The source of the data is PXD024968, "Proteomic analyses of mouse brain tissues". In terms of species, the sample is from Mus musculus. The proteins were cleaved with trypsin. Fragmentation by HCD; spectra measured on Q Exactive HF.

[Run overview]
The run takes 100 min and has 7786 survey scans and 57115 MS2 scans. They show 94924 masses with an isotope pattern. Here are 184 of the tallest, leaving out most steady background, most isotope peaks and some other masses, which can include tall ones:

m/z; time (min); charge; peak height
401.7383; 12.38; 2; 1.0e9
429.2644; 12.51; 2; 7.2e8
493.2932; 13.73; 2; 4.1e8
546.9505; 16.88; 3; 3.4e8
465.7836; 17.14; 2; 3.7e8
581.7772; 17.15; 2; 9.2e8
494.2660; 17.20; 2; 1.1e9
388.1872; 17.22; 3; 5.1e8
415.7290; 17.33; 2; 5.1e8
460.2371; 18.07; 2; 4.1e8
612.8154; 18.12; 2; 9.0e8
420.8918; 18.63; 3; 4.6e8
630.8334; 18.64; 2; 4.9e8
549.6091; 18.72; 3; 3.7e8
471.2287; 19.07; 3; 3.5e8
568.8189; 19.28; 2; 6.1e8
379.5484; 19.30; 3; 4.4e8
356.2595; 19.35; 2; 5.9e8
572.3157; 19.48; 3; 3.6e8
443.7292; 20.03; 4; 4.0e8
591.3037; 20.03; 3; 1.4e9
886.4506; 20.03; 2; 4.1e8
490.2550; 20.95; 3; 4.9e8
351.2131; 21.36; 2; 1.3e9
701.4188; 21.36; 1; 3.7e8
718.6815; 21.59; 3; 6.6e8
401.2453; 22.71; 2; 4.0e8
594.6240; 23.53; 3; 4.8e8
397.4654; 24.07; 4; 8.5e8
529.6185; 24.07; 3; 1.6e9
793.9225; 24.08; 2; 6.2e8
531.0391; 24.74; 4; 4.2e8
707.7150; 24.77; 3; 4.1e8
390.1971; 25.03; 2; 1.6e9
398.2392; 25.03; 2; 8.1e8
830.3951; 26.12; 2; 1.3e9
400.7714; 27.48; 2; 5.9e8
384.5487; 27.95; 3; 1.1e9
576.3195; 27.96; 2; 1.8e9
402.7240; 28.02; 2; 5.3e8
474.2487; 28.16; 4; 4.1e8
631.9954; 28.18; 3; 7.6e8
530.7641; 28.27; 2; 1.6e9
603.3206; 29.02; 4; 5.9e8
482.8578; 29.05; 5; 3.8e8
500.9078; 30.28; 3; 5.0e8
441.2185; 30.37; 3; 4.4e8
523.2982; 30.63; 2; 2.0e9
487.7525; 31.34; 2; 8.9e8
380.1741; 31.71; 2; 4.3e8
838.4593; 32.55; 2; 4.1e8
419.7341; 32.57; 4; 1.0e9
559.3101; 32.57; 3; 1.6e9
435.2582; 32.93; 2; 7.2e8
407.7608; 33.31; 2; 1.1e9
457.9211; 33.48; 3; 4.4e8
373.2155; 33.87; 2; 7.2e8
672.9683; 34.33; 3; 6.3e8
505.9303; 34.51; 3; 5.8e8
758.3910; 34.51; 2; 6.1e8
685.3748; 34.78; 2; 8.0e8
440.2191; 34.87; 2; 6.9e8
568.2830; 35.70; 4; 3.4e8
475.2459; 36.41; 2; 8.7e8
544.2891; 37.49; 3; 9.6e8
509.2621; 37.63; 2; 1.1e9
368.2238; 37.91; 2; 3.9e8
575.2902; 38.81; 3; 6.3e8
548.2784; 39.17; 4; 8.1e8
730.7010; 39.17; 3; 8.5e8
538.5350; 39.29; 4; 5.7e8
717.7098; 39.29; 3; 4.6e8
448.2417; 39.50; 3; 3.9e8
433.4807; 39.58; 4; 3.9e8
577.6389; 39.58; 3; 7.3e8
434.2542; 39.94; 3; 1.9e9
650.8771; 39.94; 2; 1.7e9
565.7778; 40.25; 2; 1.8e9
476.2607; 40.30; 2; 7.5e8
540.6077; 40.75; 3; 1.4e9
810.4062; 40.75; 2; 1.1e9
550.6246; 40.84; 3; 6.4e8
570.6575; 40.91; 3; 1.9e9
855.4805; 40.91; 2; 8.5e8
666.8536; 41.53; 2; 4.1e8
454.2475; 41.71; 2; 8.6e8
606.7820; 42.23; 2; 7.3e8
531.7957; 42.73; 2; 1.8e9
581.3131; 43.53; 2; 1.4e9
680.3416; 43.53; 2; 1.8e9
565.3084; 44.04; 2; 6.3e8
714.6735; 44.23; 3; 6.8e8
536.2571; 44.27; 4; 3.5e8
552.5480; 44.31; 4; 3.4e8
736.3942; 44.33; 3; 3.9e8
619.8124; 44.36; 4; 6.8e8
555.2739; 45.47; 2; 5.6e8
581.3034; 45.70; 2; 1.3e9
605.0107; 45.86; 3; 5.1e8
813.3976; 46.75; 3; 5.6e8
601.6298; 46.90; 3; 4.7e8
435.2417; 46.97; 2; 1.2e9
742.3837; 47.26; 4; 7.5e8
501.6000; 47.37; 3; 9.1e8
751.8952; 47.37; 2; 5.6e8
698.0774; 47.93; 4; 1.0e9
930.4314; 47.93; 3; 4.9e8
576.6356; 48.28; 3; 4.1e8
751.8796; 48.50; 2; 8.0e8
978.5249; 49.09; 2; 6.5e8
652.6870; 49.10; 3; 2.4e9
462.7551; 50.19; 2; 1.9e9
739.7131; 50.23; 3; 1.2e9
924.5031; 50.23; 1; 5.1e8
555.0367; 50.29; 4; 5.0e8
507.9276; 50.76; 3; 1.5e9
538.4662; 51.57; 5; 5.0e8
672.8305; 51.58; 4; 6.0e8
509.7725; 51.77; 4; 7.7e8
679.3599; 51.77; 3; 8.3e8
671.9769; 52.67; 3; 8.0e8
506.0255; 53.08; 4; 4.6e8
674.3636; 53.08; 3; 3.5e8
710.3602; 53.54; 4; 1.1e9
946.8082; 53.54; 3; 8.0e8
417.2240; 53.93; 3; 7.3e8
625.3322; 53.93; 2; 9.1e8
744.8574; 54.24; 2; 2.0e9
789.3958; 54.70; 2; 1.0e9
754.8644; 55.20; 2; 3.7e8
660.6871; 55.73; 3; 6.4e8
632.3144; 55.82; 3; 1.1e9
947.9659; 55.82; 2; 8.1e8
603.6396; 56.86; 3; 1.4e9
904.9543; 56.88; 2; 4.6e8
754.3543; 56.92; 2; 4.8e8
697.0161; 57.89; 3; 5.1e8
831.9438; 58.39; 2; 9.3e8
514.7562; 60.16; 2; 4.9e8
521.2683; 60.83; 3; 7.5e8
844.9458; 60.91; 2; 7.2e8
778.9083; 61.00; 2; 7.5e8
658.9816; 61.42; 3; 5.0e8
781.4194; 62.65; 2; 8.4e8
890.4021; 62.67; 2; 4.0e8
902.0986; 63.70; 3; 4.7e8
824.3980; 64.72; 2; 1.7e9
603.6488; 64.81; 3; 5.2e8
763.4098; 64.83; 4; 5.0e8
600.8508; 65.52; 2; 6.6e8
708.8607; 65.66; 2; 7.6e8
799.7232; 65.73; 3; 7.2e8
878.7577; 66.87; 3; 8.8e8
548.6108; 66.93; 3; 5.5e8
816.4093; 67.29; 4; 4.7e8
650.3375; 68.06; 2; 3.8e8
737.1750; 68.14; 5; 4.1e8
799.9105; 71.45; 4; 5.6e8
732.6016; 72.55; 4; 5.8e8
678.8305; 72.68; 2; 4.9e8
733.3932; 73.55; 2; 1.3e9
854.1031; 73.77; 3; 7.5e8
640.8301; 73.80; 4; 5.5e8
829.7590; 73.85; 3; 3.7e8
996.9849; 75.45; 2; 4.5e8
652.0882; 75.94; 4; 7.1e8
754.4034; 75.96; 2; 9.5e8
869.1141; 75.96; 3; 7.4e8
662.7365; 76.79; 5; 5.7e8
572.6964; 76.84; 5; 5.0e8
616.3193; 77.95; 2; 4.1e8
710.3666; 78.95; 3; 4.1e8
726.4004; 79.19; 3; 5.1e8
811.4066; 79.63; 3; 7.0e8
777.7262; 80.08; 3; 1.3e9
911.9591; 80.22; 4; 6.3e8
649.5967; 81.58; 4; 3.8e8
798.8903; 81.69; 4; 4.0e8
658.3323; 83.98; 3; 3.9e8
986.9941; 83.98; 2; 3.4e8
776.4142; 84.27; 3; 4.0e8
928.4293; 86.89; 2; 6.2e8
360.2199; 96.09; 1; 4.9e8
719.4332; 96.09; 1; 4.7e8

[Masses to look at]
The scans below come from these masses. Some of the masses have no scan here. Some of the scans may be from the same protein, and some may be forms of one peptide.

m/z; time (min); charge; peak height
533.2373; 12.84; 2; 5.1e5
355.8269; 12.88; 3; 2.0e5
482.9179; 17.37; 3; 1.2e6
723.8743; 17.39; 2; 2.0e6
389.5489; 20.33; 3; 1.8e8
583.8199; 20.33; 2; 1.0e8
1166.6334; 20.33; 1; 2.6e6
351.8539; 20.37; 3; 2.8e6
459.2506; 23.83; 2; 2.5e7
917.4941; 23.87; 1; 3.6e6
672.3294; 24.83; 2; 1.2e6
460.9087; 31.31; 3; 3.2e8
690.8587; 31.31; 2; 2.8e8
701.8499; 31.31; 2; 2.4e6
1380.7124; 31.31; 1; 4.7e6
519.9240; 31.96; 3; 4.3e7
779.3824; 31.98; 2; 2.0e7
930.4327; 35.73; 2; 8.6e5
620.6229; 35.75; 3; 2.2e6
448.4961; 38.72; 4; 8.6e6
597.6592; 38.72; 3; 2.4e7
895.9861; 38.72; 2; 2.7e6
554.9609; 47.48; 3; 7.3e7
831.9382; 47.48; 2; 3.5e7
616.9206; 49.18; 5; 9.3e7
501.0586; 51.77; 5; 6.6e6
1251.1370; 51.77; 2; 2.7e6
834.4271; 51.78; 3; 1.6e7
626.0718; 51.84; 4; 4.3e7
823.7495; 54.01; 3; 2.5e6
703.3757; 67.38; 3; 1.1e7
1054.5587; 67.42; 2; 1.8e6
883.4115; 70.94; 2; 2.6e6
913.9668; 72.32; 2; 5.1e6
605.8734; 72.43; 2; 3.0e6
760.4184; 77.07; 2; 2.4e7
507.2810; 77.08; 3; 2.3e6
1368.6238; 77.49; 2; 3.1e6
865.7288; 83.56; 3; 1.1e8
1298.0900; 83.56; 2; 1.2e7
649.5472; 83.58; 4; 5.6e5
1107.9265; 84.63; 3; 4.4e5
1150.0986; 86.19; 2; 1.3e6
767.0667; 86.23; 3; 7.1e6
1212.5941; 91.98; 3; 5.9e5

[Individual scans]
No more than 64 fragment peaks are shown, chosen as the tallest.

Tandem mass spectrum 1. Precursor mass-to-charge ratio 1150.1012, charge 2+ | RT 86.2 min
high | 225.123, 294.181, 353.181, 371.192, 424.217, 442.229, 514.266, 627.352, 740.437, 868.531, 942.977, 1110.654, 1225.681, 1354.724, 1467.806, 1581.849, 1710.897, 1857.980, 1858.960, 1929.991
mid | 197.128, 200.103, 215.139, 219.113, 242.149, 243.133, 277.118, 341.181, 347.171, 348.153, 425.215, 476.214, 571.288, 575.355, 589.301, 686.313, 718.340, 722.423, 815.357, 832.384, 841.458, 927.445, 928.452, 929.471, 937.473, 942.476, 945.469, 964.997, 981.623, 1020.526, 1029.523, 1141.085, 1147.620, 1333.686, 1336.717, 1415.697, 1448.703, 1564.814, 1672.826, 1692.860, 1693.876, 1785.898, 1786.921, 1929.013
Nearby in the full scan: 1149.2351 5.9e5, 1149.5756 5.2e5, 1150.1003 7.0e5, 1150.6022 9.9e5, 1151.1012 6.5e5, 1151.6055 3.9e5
Ranked matches:
- ELQAFENIEDEIKLIGYFK - near certain
Assignments: int QA 200.103, a2 215.139, int AF 219.113, b2-H2O 225.123, int LQ 242.149, b2 243.133, int FE 277.118, y2 294.181, int QAF 347.171, int AFE 348.153, b3-H2O 353.181, b3 371.192, b4-H2O 424.217, b4 442.229, int QAFE 476.214, y4 514.266, b5-H2O 571.288, b5 589.301, y5 627.352, b6 718.340, y6 740.437, b7-NH3 815.357, b7 832.384, y7 868.531, b8-H2O 927.445, b8-NH3 928.452, y15++ 929.471, b8 945.469, y16++ 964.997, y8 981.623, y17-NH3++ 1020.526, y9 1110.654, p-H2O++ 1141.085, y10 1225.681, y11-H2O 1336.717, y11 1354.724, y12 1467.806, y13-NH3 1564.814, y13 1581.849, b14 1672.826, y14-H2O 1692.860, y14-NH3 1693.876, y14 1710.897, b15 1785.898, y15 1857.980, y16 1929.013

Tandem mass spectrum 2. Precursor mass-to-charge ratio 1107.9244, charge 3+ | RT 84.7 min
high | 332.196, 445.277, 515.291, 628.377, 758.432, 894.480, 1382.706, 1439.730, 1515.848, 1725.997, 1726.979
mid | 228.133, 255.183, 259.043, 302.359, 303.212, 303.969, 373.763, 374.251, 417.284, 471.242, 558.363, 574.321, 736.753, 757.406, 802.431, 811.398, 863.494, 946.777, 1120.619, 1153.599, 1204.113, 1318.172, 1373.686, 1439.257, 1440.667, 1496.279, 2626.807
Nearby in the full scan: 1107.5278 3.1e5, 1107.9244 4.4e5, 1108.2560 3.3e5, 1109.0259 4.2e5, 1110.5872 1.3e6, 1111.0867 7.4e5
Ranked matches:
- AFLLIEDLTGSC(+57.02)FEPLPQGLLLHELPDRK - near certain
Assignments: y2 303.212, b3 332.196, a4 417.284, b4 445.277, int LIED 471.242, y4 515.291, b5 558.363, y5 628.377, y6 757.406, y13++ 758.432, b7 802.431, y15++ 863.494, y7 894.480, y20++ 1153.599, y21++ 1204.113, y23++ 1318.172, y24-H2O++ 1373.686, y24++ 1382.706, y25++ 1439.257, y13 1515.848, y15 1725.997

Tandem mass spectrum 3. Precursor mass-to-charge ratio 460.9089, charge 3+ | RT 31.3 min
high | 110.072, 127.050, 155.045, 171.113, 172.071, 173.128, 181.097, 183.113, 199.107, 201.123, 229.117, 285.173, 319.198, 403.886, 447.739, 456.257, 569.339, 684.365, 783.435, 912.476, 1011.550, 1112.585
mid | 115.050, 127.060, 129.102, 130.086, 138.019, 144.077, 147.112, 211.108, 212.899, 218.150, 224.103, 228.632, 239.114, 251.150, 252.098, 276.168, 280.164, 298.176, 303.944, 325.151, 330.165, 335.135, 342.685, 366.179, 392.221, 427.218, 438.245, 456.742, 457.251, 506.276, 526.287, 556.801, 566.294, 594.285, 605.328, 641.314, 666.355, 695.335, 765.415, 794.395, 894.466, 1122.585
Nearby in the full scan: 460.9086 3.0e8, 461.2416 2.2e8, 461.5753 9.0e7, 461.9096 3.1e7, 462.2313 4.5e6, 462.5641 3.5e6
Ranked matches:
- GNPTVEVDLHTAK - near certain
Assignments: immonium H 110.072, y1-H2O 129.102, y1-NH3 130.086, a2 144.077, y1 147.112, b2-NH3 155.045, int PT-CO 171.113, b2 172.071, int PT-H2O 181.097, int PT 199.107, y2-NH3 201.123, int VE-H2O 211.108, y2 218.150, y4++ 228.632, int VE 229.117, int HT 239.114, int LH 251.150, b3-NH3 252.098, y5-H2O++ 276.168, int PTV-H2O 280.164, y5++ 285.173, int PTV 298.176, y3 319.198, int TVE 330.165, y6++ 342.685, int DLH 366.179, y7++ 392.221, y11+++ 403.886, int PTVE 427.218, y4-H2O 438.245, y8-H2O++ 447.739, y4 456.257, y8++ 456.742, y9++ 506.276, int PTVEV 526.287, y10++ 556.801, y5 569.339, y11++ 605.328, int PTVEVD 641.314, y6-H2O 666.355, y6 684.365, y7 783.435, y8-H2O 894.466, y8 912.476, y9 1011.550, y10 1112.585

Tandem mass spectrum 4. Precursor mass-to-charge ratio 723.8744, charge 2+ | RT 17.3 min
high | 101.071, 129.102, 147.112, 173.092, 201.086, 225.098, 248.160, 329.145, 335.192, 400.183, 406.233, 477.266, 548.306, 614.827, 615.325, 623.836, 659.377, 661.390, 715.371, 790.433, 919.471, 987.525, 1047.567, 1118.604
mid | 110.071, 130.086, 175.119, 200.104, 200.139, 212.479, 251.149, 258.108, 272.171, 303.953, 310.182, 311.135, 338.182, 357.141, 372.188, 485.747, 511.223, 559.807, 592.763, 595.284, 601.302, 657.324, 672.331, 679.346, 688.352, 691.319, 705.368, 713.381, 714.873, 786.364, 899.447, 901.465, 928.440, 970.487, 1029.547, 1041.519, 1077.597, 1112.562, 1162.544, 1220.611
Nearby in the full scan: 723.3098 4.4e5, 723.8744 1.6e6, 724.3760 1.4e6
Ranked matches:
- AEQAKEEIAAASTK - near certain
Assignments: immonium Q 101.071, y1-H2O 129.102, y1-NH3 130.086, y1 147.112, a2 173.092, int QA 200.104, int AK 200.139, b2 201.086, y2 248.160, int EQ 258.108, b3-H2O 311.135, b3 329.145, y3 335.192, a4 372.188, b4 400.183, y4 406.233, y5 477.266, b9++ 485.747, y6 548.306, y11++ 559.807, y12-H2O++ 614.827, y12-NH3++ 615.325, y12++ 623.836, b6 657.324, y7 661.390, y13-H2O++ 679.346, y13++ 688.352, p-H2O++ 714.873, p-NH3++ 715.371, b7 786.364, y8 790.433, b8 899.447, y9-H2O 901.465, y9 919.471, b9 970.487, y10-H2O 1029.547, b10 1041.519, y10 1047.567, b11 1112.562, y11 1118.604

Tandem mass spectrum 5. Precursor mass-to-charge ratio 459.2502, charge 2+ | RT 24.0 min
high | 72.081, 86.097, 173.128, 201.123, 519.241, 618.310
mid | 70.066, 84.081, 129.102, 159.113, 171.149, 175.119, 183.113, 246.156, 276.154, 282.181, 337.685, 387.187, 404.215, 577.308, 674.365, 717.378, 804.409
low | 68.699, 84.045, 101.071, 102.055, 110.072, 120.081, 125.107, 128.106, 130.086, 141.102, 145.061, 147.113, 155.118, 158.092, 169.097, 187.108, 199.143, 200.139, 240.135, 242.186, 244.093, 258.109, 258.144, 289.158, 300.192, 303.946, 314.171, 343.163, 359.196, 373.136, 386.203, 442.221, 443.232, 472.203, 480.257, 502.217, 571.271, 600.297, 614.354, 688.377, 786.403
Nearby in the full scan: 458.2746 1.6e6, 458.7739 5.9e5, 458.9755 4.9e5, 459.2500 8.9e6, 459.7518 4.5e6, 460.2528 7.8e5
Ranked matches:
- LSVVDQEK - near certain
Assignments: immonium V 72.081, immonium E-H2O 84.045, immonium K-NH3 84.081, immonium L/I 86.097, immonium Q 101.071, immonium E 102.055, y1-H2O 129.102, y1-NH3 130.086, y1 147.113, int SV-CO 159.113, int SV-H2O 169.097, int VV-CO 171.149, a2 173.128, b2-H2O 183.113, int SV 187.108, int VV 199.143, b2 201.123, int DQ 244.093, int QE 258.109, y2-H2O 258.144, y2 276.154, b3-H2O 282.181, b3 300.192, int VVD 314.171, int VDQ 343.163, y6++ 359.196, int DQE 373.136, y3-H2O 386.203, y3-NH3 387.187, y3 404.215, int VDQE 472.203, y4-NH3 502.217, y4 519.241, y5-H2O 600.297, y5 618.310, y6 717.378, y7-H2O 786.403, y7 804.409

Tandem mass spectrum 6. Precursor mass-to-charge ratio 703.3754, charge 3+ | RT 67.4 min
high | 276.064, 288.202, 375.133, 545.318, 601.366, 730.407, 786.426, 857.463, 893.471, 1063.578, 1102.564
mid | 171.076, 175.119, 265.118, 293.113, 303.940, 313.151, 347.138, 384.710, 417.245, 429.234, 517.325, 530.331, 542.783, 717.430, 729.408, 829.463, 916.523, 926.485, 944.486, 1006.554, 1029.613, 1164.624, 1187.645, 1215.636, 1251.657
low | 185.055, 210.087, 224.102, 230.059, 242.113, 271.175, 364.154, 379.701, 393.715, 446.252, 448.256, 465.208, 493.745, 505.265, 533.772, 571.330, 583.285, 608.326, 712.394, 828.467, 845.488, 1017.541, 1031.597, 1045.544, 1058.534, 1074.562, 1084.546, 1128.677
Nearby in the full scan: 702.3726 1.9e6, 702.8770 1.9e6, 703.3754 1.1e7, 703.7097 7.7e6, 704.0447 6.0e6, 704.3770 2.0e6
Ranked matches:
- FRAAVPSGASTGIYEALELR - near certain
Assignments: y1 175.119, int PSG-H2O 224.102, int PSG 242.113, int YE-CO 265.118, y2-NH3 271.175, y2 288.202, int YE 293.113, int PSGA 313.151, b8-H2O++ 384.710, b8++ 393.715, y3 417.245, b9++ 429.234, b4 446.252, a5 517.325, y4 530.331, b12-H2O++ 542.783, b5 545.318, y5 601.366, b13++ 608.326, y6-H2O 712.394, b7 729.408, y6 730.407, b8 786.426, a9 829.463, b9 857.463, y7 893.471, b10-H2O 926.485, b10 944.486, y8 1006.554, a11 1017.541, b11 1045.544, y9 1063.578, a12 1074.562, b12-H2O 1084.546, b12 1102.564, y10 1164.624, a13 1187.645, b13 1215.636, y11 1251.657
Probable second peptide in the scan: C(+57.02)DVIAQGIVMAVK, charge 2, m/z 702.37; its peaks: b2 276.064, b3 375.133, y4 448.256, y7 717.430, y8 845.488, y9 916.523, y10 1029.613, y11 1128.677

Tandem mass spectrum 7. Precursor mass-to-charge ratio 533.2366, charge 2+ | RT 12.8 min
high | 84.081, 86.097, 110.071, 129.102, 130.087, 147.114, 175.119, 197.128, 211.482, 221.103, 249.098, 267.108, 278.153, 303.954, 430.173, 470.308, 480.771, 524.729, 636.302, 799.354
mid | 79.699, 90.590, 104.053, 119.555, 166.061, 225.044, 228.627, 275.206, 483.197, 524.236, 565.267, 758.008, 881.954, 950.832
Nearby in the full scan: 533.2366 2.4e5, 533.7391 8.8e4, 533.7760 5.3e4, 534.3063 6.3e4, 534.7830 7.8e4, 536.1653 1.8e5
Ranked matches:
- EHYITDC(+57.02)K - very likely
Assignments: immonium K-NH3 84.081, immonium L/I 86.097, immonium H 110.071, y1-H2O 129.102, y1-NH3 130.087, y1 147.114, b2-H2O 249.098, b2 267.108, b3 430.173, p-H2O++ 524.236, p-NH3++ 524.729, y5 636.302, y6 799.354

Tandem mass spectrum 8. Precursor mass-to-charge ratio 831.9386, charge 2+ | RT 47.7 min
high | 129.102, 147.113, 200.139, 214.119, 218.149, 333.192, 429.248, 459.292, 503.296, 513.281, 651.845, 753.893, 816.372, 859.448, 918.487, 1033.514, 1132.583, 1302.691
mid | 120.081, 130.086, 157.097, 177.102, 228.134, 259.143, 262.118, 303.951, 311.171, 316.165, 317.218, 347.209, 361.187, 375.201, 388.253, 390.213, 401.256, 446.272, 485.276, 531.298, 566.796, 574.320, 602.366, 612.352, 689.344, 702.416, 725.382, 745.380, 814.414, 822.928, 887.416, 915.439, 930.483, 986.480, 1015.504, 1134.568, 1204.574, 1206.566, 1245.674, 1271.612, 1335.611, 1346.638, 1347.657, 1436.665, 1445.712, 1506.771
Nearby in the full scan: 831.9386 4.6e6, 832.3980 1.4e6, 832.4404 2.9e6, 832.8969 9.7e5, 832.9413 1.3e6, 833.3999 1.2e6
Ranked matches:
- GVGFGLVDSEKDAAVAK - near certain
Assignments: immonium F 120.081, a2 129.102, y1-NH3 130.086, y1 147.113, b2 157.097, y2-H2O 200.139, b3 214.119, y2 218.149, int GFG 262.118, y3 317.218, a4 333.192, b4 361.187, int GFGL 375.201, y4 388.253, y5 459.292, a6 503.296, b6-H2O 513.281, b6 531.298, y11++ 566.796, y6 574.320, b7-H2O 612.352, y13++ 651.845, y7 702.416, y14++ 725.382, b8 745.380, y15++ 753.893, b9-H2O 814.414, p-H2O++ 822.928, y9 918.487, y10-H2O 1015.504, y10 1033.514, y11 1132.583, b12 1204.574, y12 1245.674, y13 1302.691, b15 1445.712, y15 1506.771
Probable second peptide in the scan: NLTEEM(+15.99)AGLDENIAK, charge 2, m/z 832.40; its peaks: b2 228.134, y6 689.344, y8 859.448, y9 930.483, y11 1206.566, y12 1335.611, y13 1436.665

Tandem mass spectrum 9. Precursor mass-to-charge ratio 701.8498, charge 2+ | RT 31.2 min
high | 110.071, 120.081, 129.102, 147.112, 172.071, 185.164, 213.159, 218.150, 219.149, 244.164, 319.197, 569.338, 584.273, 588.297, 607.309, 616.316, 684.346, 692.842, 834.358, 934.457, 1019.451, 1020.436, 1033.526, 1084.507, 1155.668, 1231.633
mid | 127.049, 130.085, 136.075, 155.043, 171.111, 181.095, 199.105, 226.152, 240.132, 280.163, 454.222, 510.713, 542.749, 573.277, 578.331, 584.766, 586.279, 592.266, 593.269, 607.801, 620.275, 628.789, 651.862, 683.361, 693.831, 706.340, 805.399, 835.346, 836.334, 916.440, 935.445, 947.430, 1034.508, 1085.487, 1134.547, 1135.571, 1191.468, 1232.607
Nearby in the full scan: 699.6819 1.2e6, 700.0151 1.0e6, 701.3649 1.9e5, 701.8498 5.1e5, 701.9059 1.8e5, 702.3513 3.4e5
Against scan 3, this peptide measures about 21.98 Da heavier. Recurring here: that scan's b2, y1, y2, y3 and y5. Moved by the same mass, divided by the ion's charge: that scan's y6 to 706.340, y8 to 934.457, y9 to 1033.526, y11++ to 616.316.
Ranked matches:
- GNPTVEVDLHTAK, carrying a sodium ion in place of a proton (+21.982 Da) at an undetermined site - very likely
Assignments: immonium H 110.071, y1-H2O 129.102, y1-NH3 130.085, y1 147.112, b2-NH3 155.043, int PT-CO 171.111, b2 172.071, int PT-H2O 181.095, int PT 199.105, y2 218.150, y3 319.197, b10++ 542.749, y5 569.338, b11-H2O++ 584.273, b11-NH3++ 584.766, b11++ 593.269, y11-H2O++ 607.309, y11-NH3++ 607.801, y11++ 616.316, b12-NH3++ 620.275, b12++ 628.789, p-H2O++ 692.842, y6 706.340, b8 834.358, y8-H2O 916.440, y8 934.457, b9 947.430, y9 1033.526, b10 1084.507, y11 1231.633

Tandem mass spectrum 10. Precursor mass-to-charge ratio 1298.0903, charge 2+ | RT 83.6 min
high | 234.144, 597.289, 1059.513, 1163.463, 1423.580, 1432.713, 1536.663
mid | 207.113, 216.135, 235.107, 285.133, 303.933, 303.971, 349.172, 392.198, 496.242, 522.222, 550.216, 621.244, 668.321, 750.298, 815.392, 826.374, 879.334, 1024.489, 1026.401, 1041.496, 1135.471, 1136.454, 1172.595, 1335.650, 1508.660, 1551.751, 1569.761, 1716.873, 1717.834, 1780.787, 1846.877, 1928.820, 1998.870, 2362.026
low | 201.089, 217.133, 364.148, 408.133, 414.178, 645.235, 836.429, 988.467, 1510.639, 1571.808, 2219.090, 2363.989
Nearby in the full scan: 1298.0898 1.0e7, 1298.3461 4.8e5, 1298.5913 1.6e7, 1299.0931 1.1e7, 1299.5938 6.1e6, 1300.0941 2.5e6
Ranked matches:
- AYEDAAEEFHPYIPFFATFDSK - near certain
Assignments: a2 207.113, y2-H2O 216.135, y2 234.144, b2 235.107, int FH 285.133, y3 349.172, b3 364.148, int PFF 392.198, int EFH 414.178, y4 496.242, a5 522.222, b5 550.216, y5 597.289, b6 621.244, y6 668.321, b7 750.298, y7 815.392, b8 879.334, b9 1026.401, y9-H2O 1041.496, y9 1059.513, a10 1135.471, b10 1163.463, y10 1172.595, y11 1335.650, b12 1423.580, y12 1432.713, a13 1508.660, b13 1536.663, y13-H2O 1551.751, y13 1569.761, b15 1780.787, b17 1998.870, b20 2362.026

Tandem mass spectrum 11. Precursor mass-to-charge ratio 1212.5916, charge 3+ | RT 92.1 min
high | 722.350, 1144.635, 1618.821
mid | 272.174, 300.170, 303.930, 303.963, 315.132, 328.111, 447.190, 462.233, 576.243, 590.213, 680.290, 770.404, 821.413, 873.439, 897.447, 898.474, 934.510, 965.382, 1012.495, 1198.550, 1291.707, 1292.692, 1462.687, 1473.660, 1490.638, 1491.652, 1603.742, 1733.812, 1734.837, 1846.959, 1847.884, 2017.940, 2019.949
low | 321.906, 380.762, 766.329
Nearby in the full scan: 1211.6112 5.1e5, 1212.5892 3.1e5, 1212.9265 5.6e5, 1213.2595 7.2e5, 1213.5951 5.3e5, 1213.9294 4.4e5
Ranked matches:
- AVAQDNTENPDLSIIWIDPDDFPLLVPYWEK plus a sodium ion in place of a proton (+21.982 Da), site not determined - toss-up
Assignments: int IW-CO 272.174, int IW 300.170, int DPD 328.111, y3 462.233, int PYWE 576.243, y5 722.350, y6 821.413, y7 934.510, b9 965.382, y9 1144.635, y10 1291.707, b14-NH3 1473.660, b15 1603.742, y13 1618.821, y14 1733.812, y15 1846.959, b18 2017.940

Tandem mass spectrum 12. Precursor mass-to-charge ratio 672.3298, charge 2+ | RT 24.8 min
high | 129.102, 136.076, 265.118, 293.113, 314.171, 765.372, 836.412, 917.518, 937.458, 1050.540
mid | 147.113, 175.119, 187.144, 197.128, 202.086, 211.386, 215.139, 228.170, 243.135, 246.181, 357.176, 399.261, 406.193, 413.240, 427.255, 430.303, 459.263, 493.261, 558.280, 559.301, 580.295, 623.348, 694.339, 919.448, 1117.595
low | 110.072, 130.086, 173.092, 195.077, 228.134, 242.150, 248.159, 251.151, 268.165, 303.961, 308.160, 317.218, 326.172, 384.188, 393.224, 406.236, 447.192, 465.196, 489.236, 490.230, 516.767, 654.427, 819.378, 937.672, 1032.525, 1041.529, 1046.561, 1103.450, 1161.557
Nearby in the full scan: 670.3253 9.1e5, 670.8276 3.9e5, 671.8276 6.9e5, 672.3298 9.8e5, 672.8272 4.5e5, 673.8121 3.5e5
Ranked matches:
- YEITAANSSGTTK with an M+1 precursor - very likely
Assignments: y1-H2O 129.102, y1-NH3 130.086, immonium Y 136.076, y1 147.113, int TA 173.092, int IT-CO 187.144, int IT-H2O 197.128, int IT 215.139, int EI 243.135, y2 248.159, a2 265.118, b2 293.113, b3 406.193, b4-H2O 489.236, y5 493.261, y11-H2O++ 516.767, y6 580.295, y7 694.339, y8 765.372, y9-NH3 819.378, y9 836.412, y10-H2O 919.448, y10 937.458, y11-H2O 1032.525, y11 1050.540
Probable second peptide in the scan: VKAEPAKIDAFR, charge 2, m/z 672.89; its peaks: y1 175.119, b2 228.170, y3 393.224, y8 917.518, y9 1046.561, y10 1117.595

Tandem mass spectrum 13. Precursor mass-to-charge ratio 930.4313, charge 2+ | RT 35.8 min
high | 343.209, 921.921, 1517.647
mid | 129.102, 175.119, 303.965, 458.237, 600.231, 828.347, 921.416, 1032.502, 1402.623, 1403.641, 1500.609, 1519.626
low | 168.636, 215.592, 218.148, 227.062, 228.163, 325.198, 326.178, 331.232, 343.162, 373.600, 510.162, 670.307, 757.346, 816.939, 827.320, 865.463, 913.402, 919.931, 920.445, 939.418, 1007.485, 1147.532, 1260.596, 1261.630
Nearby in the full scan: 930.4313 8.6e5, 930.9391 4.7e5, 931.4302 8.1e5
Ranked matches:
- NGKYDLDFKSPDDPAR with a sodium ion in place of a proton (+21.982 Da) (unlocalised) - very likely
Assignments: y1 175.119, y3-H2O 325.198, y3-NH3 326.178, y3 343.209, y4 458.237, b5 600.231, y6 670.307, y7 757.346, b7 828.347, p-H2O++ 921.416, p-NH3++ 921.921, y9 1032.502, y10 1147.532, b12 1402.623, b13-NH3 1500.609, b13 1517.647

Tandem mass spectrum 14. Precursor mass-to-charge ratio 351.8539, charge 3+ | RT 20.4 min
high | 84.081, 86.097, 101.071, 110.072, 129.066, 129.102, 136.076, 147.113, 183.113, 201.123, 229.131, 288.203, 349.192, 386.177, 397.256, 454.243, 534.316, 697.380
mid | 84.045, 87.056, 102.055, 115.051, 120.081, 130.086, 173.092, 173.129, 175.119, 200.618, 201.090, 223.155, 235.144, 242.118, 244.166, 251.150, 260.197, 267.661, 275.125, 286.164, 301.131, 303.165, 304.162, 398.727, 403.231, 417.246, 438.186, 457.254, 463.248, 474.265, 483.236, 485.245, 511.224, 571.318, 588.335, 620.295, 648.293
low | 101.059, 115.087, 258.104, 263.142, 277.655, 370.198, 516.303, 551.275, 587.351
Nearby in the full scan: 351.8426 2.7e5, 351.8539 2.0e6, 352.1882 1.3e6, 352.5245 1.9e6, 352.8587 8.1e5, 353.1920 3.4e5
Ranked matches:
- GAEVYHHLK - near certain
Assignments: immonium E-H2O 84.045, immonium K-NH3 84.081, immonium L/I 86.097, a2 101.071, immonium E 102.055, immonium H 110.072, b2 129.066, y1-H2O 129.102, y1-NH3 130.086, immonium Y 136.076, y1 147.113, int HL-CO 223.155, int HL 251.150, y2 260.197, y4++ 267.661, int HH 275.125, int YH 301.131, y5++ 349.192, y3 397.256, y6++ 398.727, int YHH 438.186, y7-H2O++ 454.243, y7++ 463.248, y4-H2O 516.303, y4 534.316, int YHHL 551.275, y5 697.380

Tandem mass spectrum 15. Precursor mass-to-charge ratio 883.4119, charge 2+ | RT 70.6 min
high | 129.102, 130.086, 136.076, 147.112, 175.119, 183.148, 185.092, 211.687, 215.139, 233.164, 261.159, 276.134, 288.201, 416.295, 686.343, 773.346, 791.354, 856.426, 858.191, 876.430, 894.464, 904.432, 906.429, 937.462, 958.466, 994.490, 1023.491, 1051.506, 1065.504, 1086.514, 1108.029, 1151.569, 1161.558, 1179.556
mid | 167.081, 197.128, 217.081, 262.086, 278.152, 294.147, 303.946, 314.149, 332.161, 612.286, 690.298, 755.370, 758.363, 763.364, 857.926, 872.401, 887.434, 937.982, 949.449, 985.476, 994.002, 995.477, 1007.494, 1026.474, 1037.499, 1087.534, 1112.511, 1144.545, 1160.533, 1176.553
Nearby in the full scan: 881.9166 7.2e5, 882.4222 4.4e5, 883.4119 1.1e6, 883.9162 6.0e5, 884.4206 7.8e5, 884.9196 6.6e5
Ranked matches: no peptide assigned

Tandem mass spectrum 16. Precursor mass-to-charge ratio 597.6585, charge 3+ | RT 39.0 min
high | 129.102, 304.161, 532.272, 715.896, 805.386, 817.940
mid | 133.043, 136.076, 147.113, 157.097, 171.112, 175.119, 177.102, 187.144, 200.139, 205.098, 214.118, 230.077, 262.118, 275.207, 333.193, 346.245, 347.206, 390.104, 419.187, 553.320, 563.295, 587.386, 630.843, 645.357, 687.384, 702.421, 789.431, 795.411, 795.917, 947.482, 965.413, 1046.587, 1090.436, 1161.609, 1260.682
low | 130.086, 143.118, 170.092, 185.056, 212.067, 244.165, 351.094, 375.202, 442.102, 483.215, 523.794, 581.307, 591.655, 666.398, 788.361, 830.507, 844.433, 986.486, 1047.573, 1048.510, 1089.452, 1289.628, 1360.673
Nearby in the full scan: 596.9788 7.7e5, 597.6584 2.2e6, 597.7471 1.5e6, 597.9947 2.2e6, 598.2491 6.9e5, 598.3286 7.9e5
Against scan 8, the neutral mass is about 128.09 Da heavier. Shared peaks include scan 8's b2, b3 and y1. Shifted by that mass: scan 8's y2 to 346.245 (y3 here), y5 to 587.386 (y6 here), y7 to 830.507 (y8 here), y9 to 1046.587 (y10 here), y10 to 1161.609 (y11 here).
Ranked matches:
- GVGFGLVDSEKDAAVAKK - near certain
Assignments: a2 129.102, y1-NH3 130.086, int GL-CO 143.118, y1 147.113, b2 157.097, int GL 171.112, int GF-CO 177.102, int AK 200.139, int GF 205.098, b3 214.118, int GFG 262.118, y2 275.207, y3 346.245, int GFGL 375.202, y10++ 523.794, y11++ 581.307, y6 587.386, p-H2O+++ 591.655, y12++ 630.843, y13++ 687.384, y14++ 715.896, y15++ 789.431, y16++ 817.940, y8 830.507, y10 1046.587, y11 1161.609, y12 1260.682

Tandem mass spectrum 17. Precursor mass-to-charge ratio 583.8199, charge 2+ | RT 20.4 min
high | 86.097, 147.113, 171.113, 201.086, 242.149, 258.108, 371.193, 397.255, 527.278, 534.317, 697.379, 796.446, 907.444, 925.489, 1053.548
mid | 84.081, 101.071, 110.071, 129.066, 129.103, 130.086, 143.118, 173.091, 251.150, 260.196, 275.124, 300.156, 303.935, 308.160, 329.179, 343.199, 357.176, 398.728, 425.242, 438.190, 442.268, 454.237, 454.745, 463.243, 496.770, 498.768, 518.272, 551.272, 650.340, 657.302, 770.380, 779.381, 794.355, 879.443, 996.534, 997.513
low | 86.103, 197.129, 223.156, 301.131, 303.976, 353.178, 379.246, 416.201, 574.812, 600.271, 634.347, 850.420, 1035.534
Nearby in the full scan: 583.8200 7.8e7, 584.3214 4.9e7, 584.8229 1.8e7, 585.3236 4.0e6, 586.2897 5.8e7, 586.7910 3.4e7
Compared with scan 14, this peptide measures about 113.09 Da heavier. The peaks in common include scan 14's y1, y2, y3, y4, y5, y6++ and y7++. Shifted by that mass: that scan's b2 to 242.149 (b3 here).
Ranked matches:
- IGAEVYHHLK - near certain
Assignments: immonium K-NH3 84.081, immonium L/I 86.097, int GA-CO 101.071, immonium H 110.071, int GA 129.066, y1-H2O 129.103, y1-NH3 130.086, a2 143.118, y1 147.113, b2 171.113, int AE-CO 173.091, int AE 201.086, int HL-CO 223.156, b3 242.149, int HL 251.150, int GAE 258.108, y2 260.196, int HH 275.124, int AEV 300.156, int YH 301.131, a4 343.199, b4-H2O 353.178, int GAEV 357.176, b4 371.193, y3-H2O 379.246, y3 397.255, y6++ 398.728, int YHH 438.190, y7-H2O++ 454.237, y7++ 463.243, y8++ 498.768, y9-H2O++ 518.272, y9++ 527.278, y4 534.317, int YHHL 551.272, p-H2O++ 574.812, y5 697.379, b7 770.380, y6 796.446, a8 879.443, b8 907.444, y7 925.489, y8 996.534, y9-H2O 1035.534, y9 1053.548

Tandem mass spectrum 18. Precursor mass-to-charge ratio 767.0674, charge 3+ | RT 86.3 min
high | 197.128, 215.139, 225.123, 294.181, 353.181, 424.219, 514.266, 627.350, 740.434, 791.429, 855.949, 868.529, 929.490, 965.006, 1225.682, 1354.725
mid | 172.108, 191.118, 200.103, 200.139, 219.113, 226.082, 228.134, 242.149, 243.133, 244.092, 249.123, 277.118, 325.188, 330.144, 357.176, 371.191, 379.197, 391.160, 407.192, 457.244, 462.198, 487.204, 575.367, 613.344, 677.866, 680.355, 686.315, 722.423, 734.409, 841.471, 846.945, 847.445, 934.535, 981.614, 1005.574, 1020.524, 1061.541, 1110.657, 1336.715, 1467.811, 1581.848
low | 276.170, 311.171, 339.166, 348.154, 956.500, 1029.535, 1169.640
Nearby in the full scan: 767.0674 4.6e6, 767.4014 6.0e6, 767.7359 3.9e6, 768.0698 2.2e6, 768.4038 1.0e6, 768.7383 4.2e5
The same neutral mass as scan 1, in a different charge state and at about the same time. Recurring here: scan 1's y8, y9, y10, y11, y12, y13, y15++ and y16++.
Ranked matches:
- ELQAFENIEDEIKLIGYFK - near certain
Assignments: int QA-CO 172.108, int AF-CO 191.118, int QA 200.103, int NI-CO 200.139, a2 215.139, int AF 219.113, b2-H2O 225.123, int EN-H2O 226.082, int NI 228.134, int LQ 242.149, b2 243.133, int EN 244.092, y4-NH3++ 249.123, y2-H2O 276.170, int FE 277.118, y2 294.181, int AFE-H2O 330.144, int ENI-H2O 339.166, int AFE 348.154, b3-H2O 353.181, int ENI 357.176, b3 371.191, int FEN 391.160, b4-H2O 424.219, y3 457.244, int AFEN 462.198, int IEDE 487.204, y4 514.266, y10++ 613.344, y5 627.350, y11++ 677.866, y12++ 734.409, y6 740.434, y13++ 791.429, y14-H2O++ 846.945, y14-NH3++ 847.445, y14++ 855.949, y7 868.529, y15++ 929.490, y16++ 965.006, y8 981.614, y17-NH3++ 1020.524, y9 1110.657, y10 1225.682, y11-H2O 1336.715, y11 1354.725, y12 1467.811, y13 1581.848

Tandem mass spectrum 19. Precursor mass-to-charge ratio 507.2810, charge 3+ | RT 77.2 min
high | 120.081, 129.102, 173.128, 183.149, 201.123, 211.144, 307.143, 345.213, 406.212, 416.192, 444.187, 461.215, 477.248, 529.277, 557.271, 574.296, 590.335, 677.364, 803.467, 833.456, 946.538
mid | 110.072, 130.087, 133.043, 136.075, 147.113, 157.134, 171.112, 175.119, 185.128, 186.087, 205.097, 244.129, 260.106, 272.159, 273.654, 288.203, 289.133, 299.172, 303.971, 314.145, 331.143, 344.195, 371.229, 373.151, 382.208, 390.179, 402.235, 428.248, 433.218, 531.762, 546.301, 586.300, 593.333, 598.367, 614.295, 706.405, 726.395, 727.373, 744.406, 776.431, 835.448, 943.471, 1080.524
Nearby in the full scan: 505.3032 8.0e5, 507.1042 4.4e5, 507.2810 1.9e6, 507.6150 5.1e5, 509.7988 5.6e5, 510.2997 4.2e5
Ranked matches:
- FGANAILGVSLAVC(+57.02)K - near certain
Assignments: immonium F 120.081, y1-H2O 129.102, y1-NH3 130.087, immonium C(cam) 133.043, y1 147.113, int AI-CO 157.134, int LG 171.112, int SL-CO 173.128, int AI 185.128, int AN 186.087, int SL 201.123, b2 205.097, int GVS 244.129, int VC(+57.02) 260.106, int SLA 272.159, y2-H2O 289.133, int NAI 299.172, y2 307.143, int GANA 314.145, int AVC(+57.02) 331.143, int VSLA 371.229, b4-NH3 373.151, b4 390.179, y3 406.212, a5 433.218, b5-NH3 444.187, b5 461.215, y4 477.248, a6 546.301, b6-NH3 557.271, b6 574.296, y5 590.335, y6 677.364, b8-H2O 726.395, b8-NH3 727.373, b8 744.406, y7 776.431, y8 833.456, y9 946.538

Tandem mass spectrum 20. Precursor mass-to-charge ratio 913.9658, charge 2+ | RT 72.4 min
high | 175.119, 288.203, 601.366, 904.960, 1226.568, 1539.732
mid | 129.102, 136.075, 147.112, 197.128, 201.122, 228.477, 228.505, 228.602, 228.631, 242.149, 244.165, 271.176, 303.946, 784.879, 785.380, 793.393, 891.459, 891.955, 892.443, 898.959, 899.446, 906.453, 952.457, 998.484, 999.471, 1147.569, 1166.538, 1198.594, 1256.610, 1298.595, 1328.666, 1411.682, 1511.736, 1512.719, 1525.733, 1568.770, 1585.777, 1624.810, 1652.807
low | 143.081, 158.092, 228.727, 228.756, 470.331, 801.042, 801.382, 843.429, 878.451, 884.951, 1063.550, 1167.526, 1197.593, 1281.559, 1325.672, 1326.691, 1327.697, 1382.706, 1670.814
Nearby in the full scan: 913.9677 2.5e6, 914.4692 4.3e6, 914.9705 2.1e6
Ranked matches: unknown

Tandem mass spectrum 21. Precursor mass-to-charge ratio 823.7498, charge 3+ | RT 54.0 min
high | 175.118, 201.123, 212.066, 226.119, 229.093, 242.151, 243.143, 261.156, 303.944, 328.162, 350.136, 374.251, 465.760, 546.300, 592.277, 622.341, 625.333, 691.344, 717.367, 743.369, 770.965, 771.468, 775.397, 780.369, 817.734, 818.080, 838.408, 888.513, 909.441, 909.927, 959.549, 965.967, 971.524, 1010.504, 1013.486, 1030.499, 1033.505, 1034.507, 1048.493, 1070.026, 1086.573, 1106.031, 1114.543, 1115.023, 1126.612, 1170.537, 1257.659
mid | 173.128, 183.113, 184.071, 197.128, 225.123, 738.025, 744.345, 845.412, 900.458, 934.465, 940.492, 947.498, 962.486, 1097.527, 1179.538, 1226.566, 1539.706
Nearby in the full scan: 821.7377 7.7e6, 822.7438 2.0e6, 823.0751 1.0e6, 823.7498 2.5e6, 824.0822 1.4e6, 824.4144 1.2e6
Ranked matches: unidentified

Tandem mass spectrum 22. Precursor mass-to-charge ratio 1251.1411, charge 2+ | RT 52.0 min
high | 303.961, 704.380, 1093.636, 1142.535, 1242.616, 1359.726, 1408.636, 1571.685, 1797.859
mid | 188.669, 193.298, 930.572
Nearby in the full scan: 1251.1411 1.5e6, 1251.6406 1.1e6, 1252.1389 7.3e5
Ranked matches:
- KYEVLALLYHEPPEDDKASQR - very likely
Assignments: y6 704.380, b8 930.572, b9 1093.636, y10 1142.535, p-NH3++ 1242.616, b11 1359.726, y12 1408.636, y13 1571.685, y15 1797.859

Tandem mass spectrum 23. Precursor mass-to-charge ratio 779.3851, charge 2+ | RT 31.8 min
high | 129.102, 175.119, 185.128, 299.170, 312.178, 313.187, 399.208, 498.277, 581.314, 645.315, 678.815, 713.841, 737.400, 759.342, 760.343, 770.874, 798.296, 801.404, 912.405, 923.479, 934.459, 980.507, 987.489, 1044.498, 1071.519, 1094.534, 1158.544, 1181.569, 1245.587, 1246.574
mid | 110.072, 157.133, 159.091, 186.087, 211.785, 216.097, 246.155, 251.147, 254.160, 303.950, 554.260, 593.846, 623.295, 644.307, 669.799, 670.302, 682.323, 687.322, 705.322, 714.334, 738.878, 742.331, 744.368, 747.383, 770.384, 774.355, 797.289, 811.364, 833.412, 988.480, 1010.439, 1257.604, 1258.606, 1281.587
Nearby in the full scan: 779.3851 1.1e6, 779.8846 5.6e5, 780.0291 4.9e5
Ranked matches:
- LAQSNGWGVM(+15.99)VSHR - near certain
Assignments: immonium H 110.072, a2 157.133, immonium W 159.091, y1 175.119, b2 185.128, int QS 216.097, y2 312.178, b3 313.187, y3 399.208, y4 498.277, b6-NH3 554.260, y5-CH4SO 581.314, y11++ 623.295, y5 645.315, y12-NH3++ 678.815, y12++ 687.322, y13-H2O++ 713.841, y13-NH3++ 714.334, y7-CH4SO 737.400, y6 744.368, p-CH4SO++ 747.383, p-H2O++ 770.384, p-NH3++ 770.874, y7 801.404, y8-CH4SO 923.479, y9-CH4SO 980.507, y8 987.489, y9 1044.498, y10 1158.544, y11 1245.587, b12 1246.574

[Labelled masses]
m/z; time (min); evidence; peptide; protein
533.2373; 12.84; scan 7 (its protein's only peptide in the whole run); EHYITDC(+57.02)K; ODAD3 (rests on one peptide)
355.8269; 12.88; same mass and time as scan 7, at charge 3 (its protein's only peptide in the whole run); EHYITDC(+57.02)K; ODAD3 (rests on one peptide)
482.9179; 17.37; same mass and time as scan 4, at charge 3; AEQAKEEIAAASTK; Trdn
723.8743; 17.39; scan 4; AEQAKEEIAAASTK; Trdn
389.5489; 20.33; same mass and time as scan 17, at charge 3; IGAEVYHHLK; Eno3
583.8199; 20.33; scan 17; IGAEVYHHLK; Eno3
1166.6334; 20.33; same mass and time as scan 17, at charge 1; IGAEVYHHLK; Eno3
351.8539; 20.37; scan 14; GAEVYHHLK; Eno3
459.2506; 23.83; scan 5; LSVVDQEK; Eno3
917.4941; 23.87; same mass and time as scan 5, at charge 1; LSVVDQEK; Eno3
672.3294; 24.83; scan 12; YEITAANSSGTTK with an M+1 precursor; Ttn
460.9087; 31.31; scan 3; GNPTVEVDLHTAK; Eno3
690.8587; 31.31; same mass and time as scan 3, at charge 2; GNPTVEVDLHTAK; Eno3
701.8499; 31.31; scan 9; GNPTVEVDLHTAK and a sodium ion in place of a proton (+21.982 Da), position not fixed by the fragments; Eno3
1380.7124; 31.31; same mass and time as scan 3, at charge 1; GNPTVEVDLHTAK; Eno3
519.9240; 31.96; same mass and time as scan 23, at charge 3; LAQSNGWGVM(+15.99)VSHR; Eno3 (or a close relative)
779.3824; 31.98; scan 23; LAQSNGWGVM(+15.99)VSHR; Eno3 (or a close relative)
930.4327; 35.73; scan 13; NGKYDLDFKSPDDPAR with a sodium ion in place of a proton (+21.982 Da); the site is not settled; Eno3
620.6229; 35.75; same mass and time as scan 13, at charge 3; NGKYDLDFKSPDDPAR plus a sodium ion in place of a proton (+21.982 Da), site not determined; Eno3
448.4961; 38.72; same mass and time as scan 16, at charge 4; GVGFGLVDSEKDAAVAKK; Casq1
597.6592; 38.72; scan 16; GVGFGLVDSEKDAAVAKK; Casq1
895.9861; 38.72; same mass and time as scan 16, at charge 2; GVGFGLVDSEKDAAVAKK; Casq1
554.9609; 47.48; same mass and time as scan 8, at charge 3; GVGFGLVDSEKDAAVAK; Casq1
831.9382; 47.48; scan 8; GVGFGLVDSEKDAAVAK; Casq1
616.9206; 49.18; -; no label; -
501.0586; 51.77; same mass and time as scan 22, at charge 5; KYEVLALLYHEPPEDDKASQR; Casq1
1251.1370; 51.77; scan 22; KYEVLALLYHEPPEDDKASQR; Casq1
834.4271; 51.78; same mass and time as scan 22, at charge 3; KYEVLALLYHEPPEDDKASQR; Casq1
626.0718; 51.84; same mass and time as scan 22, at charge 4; KYEVLALLYHEPPEDDKASQR; Casq1
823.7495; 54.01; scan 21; no label; -
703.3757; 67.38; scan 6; FRAAVPSGASTGIYEALELR; Eno3 (or a close relative)
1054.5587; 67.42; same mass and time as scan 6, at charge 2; FRAAVPSGASTGIYEALELR; Eno3 (or a close relative)
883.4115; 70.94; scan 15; no label; -
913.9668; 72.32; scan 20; no label; -
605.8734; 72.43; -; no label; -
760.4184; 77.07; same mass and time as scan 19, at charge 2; FGANAILGVSLAVC(+57.02)K; Eno3 (or a close relative)
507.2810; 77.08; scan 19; FGANAILGVSLAVC(+57.02)K; Eno3 (or a close relative)
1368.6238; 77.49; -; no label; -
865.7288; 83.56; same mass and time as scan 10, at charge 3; AYEDAAEEFHPYIPFFATFDSK; Casq1
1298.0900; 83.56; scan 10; AYEDAAEEFHPYIPFFATFDSK; Casq1
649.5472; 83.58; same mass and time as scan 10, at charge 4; AYEDAAEEFHPYIPFFATFDSK; Casq1
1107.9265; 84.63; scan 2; AFLLIEDLTGSC(+57.02)FEPLPQGLLLHELPDRK; Fitm1
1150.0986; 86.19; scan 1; ELQAFENIEDEIKLIGYFK; Casq1
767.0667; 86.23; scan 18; ELQAFENIEDEIKLIGYFK; Casq1
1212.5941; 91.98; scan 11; AVAQDNTENPDLSIIWIDPDDFPLLVPYWEK and a sodium ion in place of a proton (+21.982 Da), position not fixed by the fragments (only a guess); Casq1, if the peptide is right

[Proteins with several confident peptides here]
- Scans 1, 8, 10, 16, 18 and 22: 5 peptides of Calsequestrin-1 (Casq1, O09165). These scans cover residues 63-83, 103-120, 169-187 and 196-217 of its 405 residues. Scan 11 may belong here too.
- Scans 3, 5, 6, 9, 13, 14, 17, 19 and 23: 8 peptides of Beta-enolase (Eno3, P21550). These scans cover residues 16-28, 31-50, 82-89, 106-120, 184-193, 254-269 and 359-372 of its 434 residues. 3 of the peptides could also come from a close relative.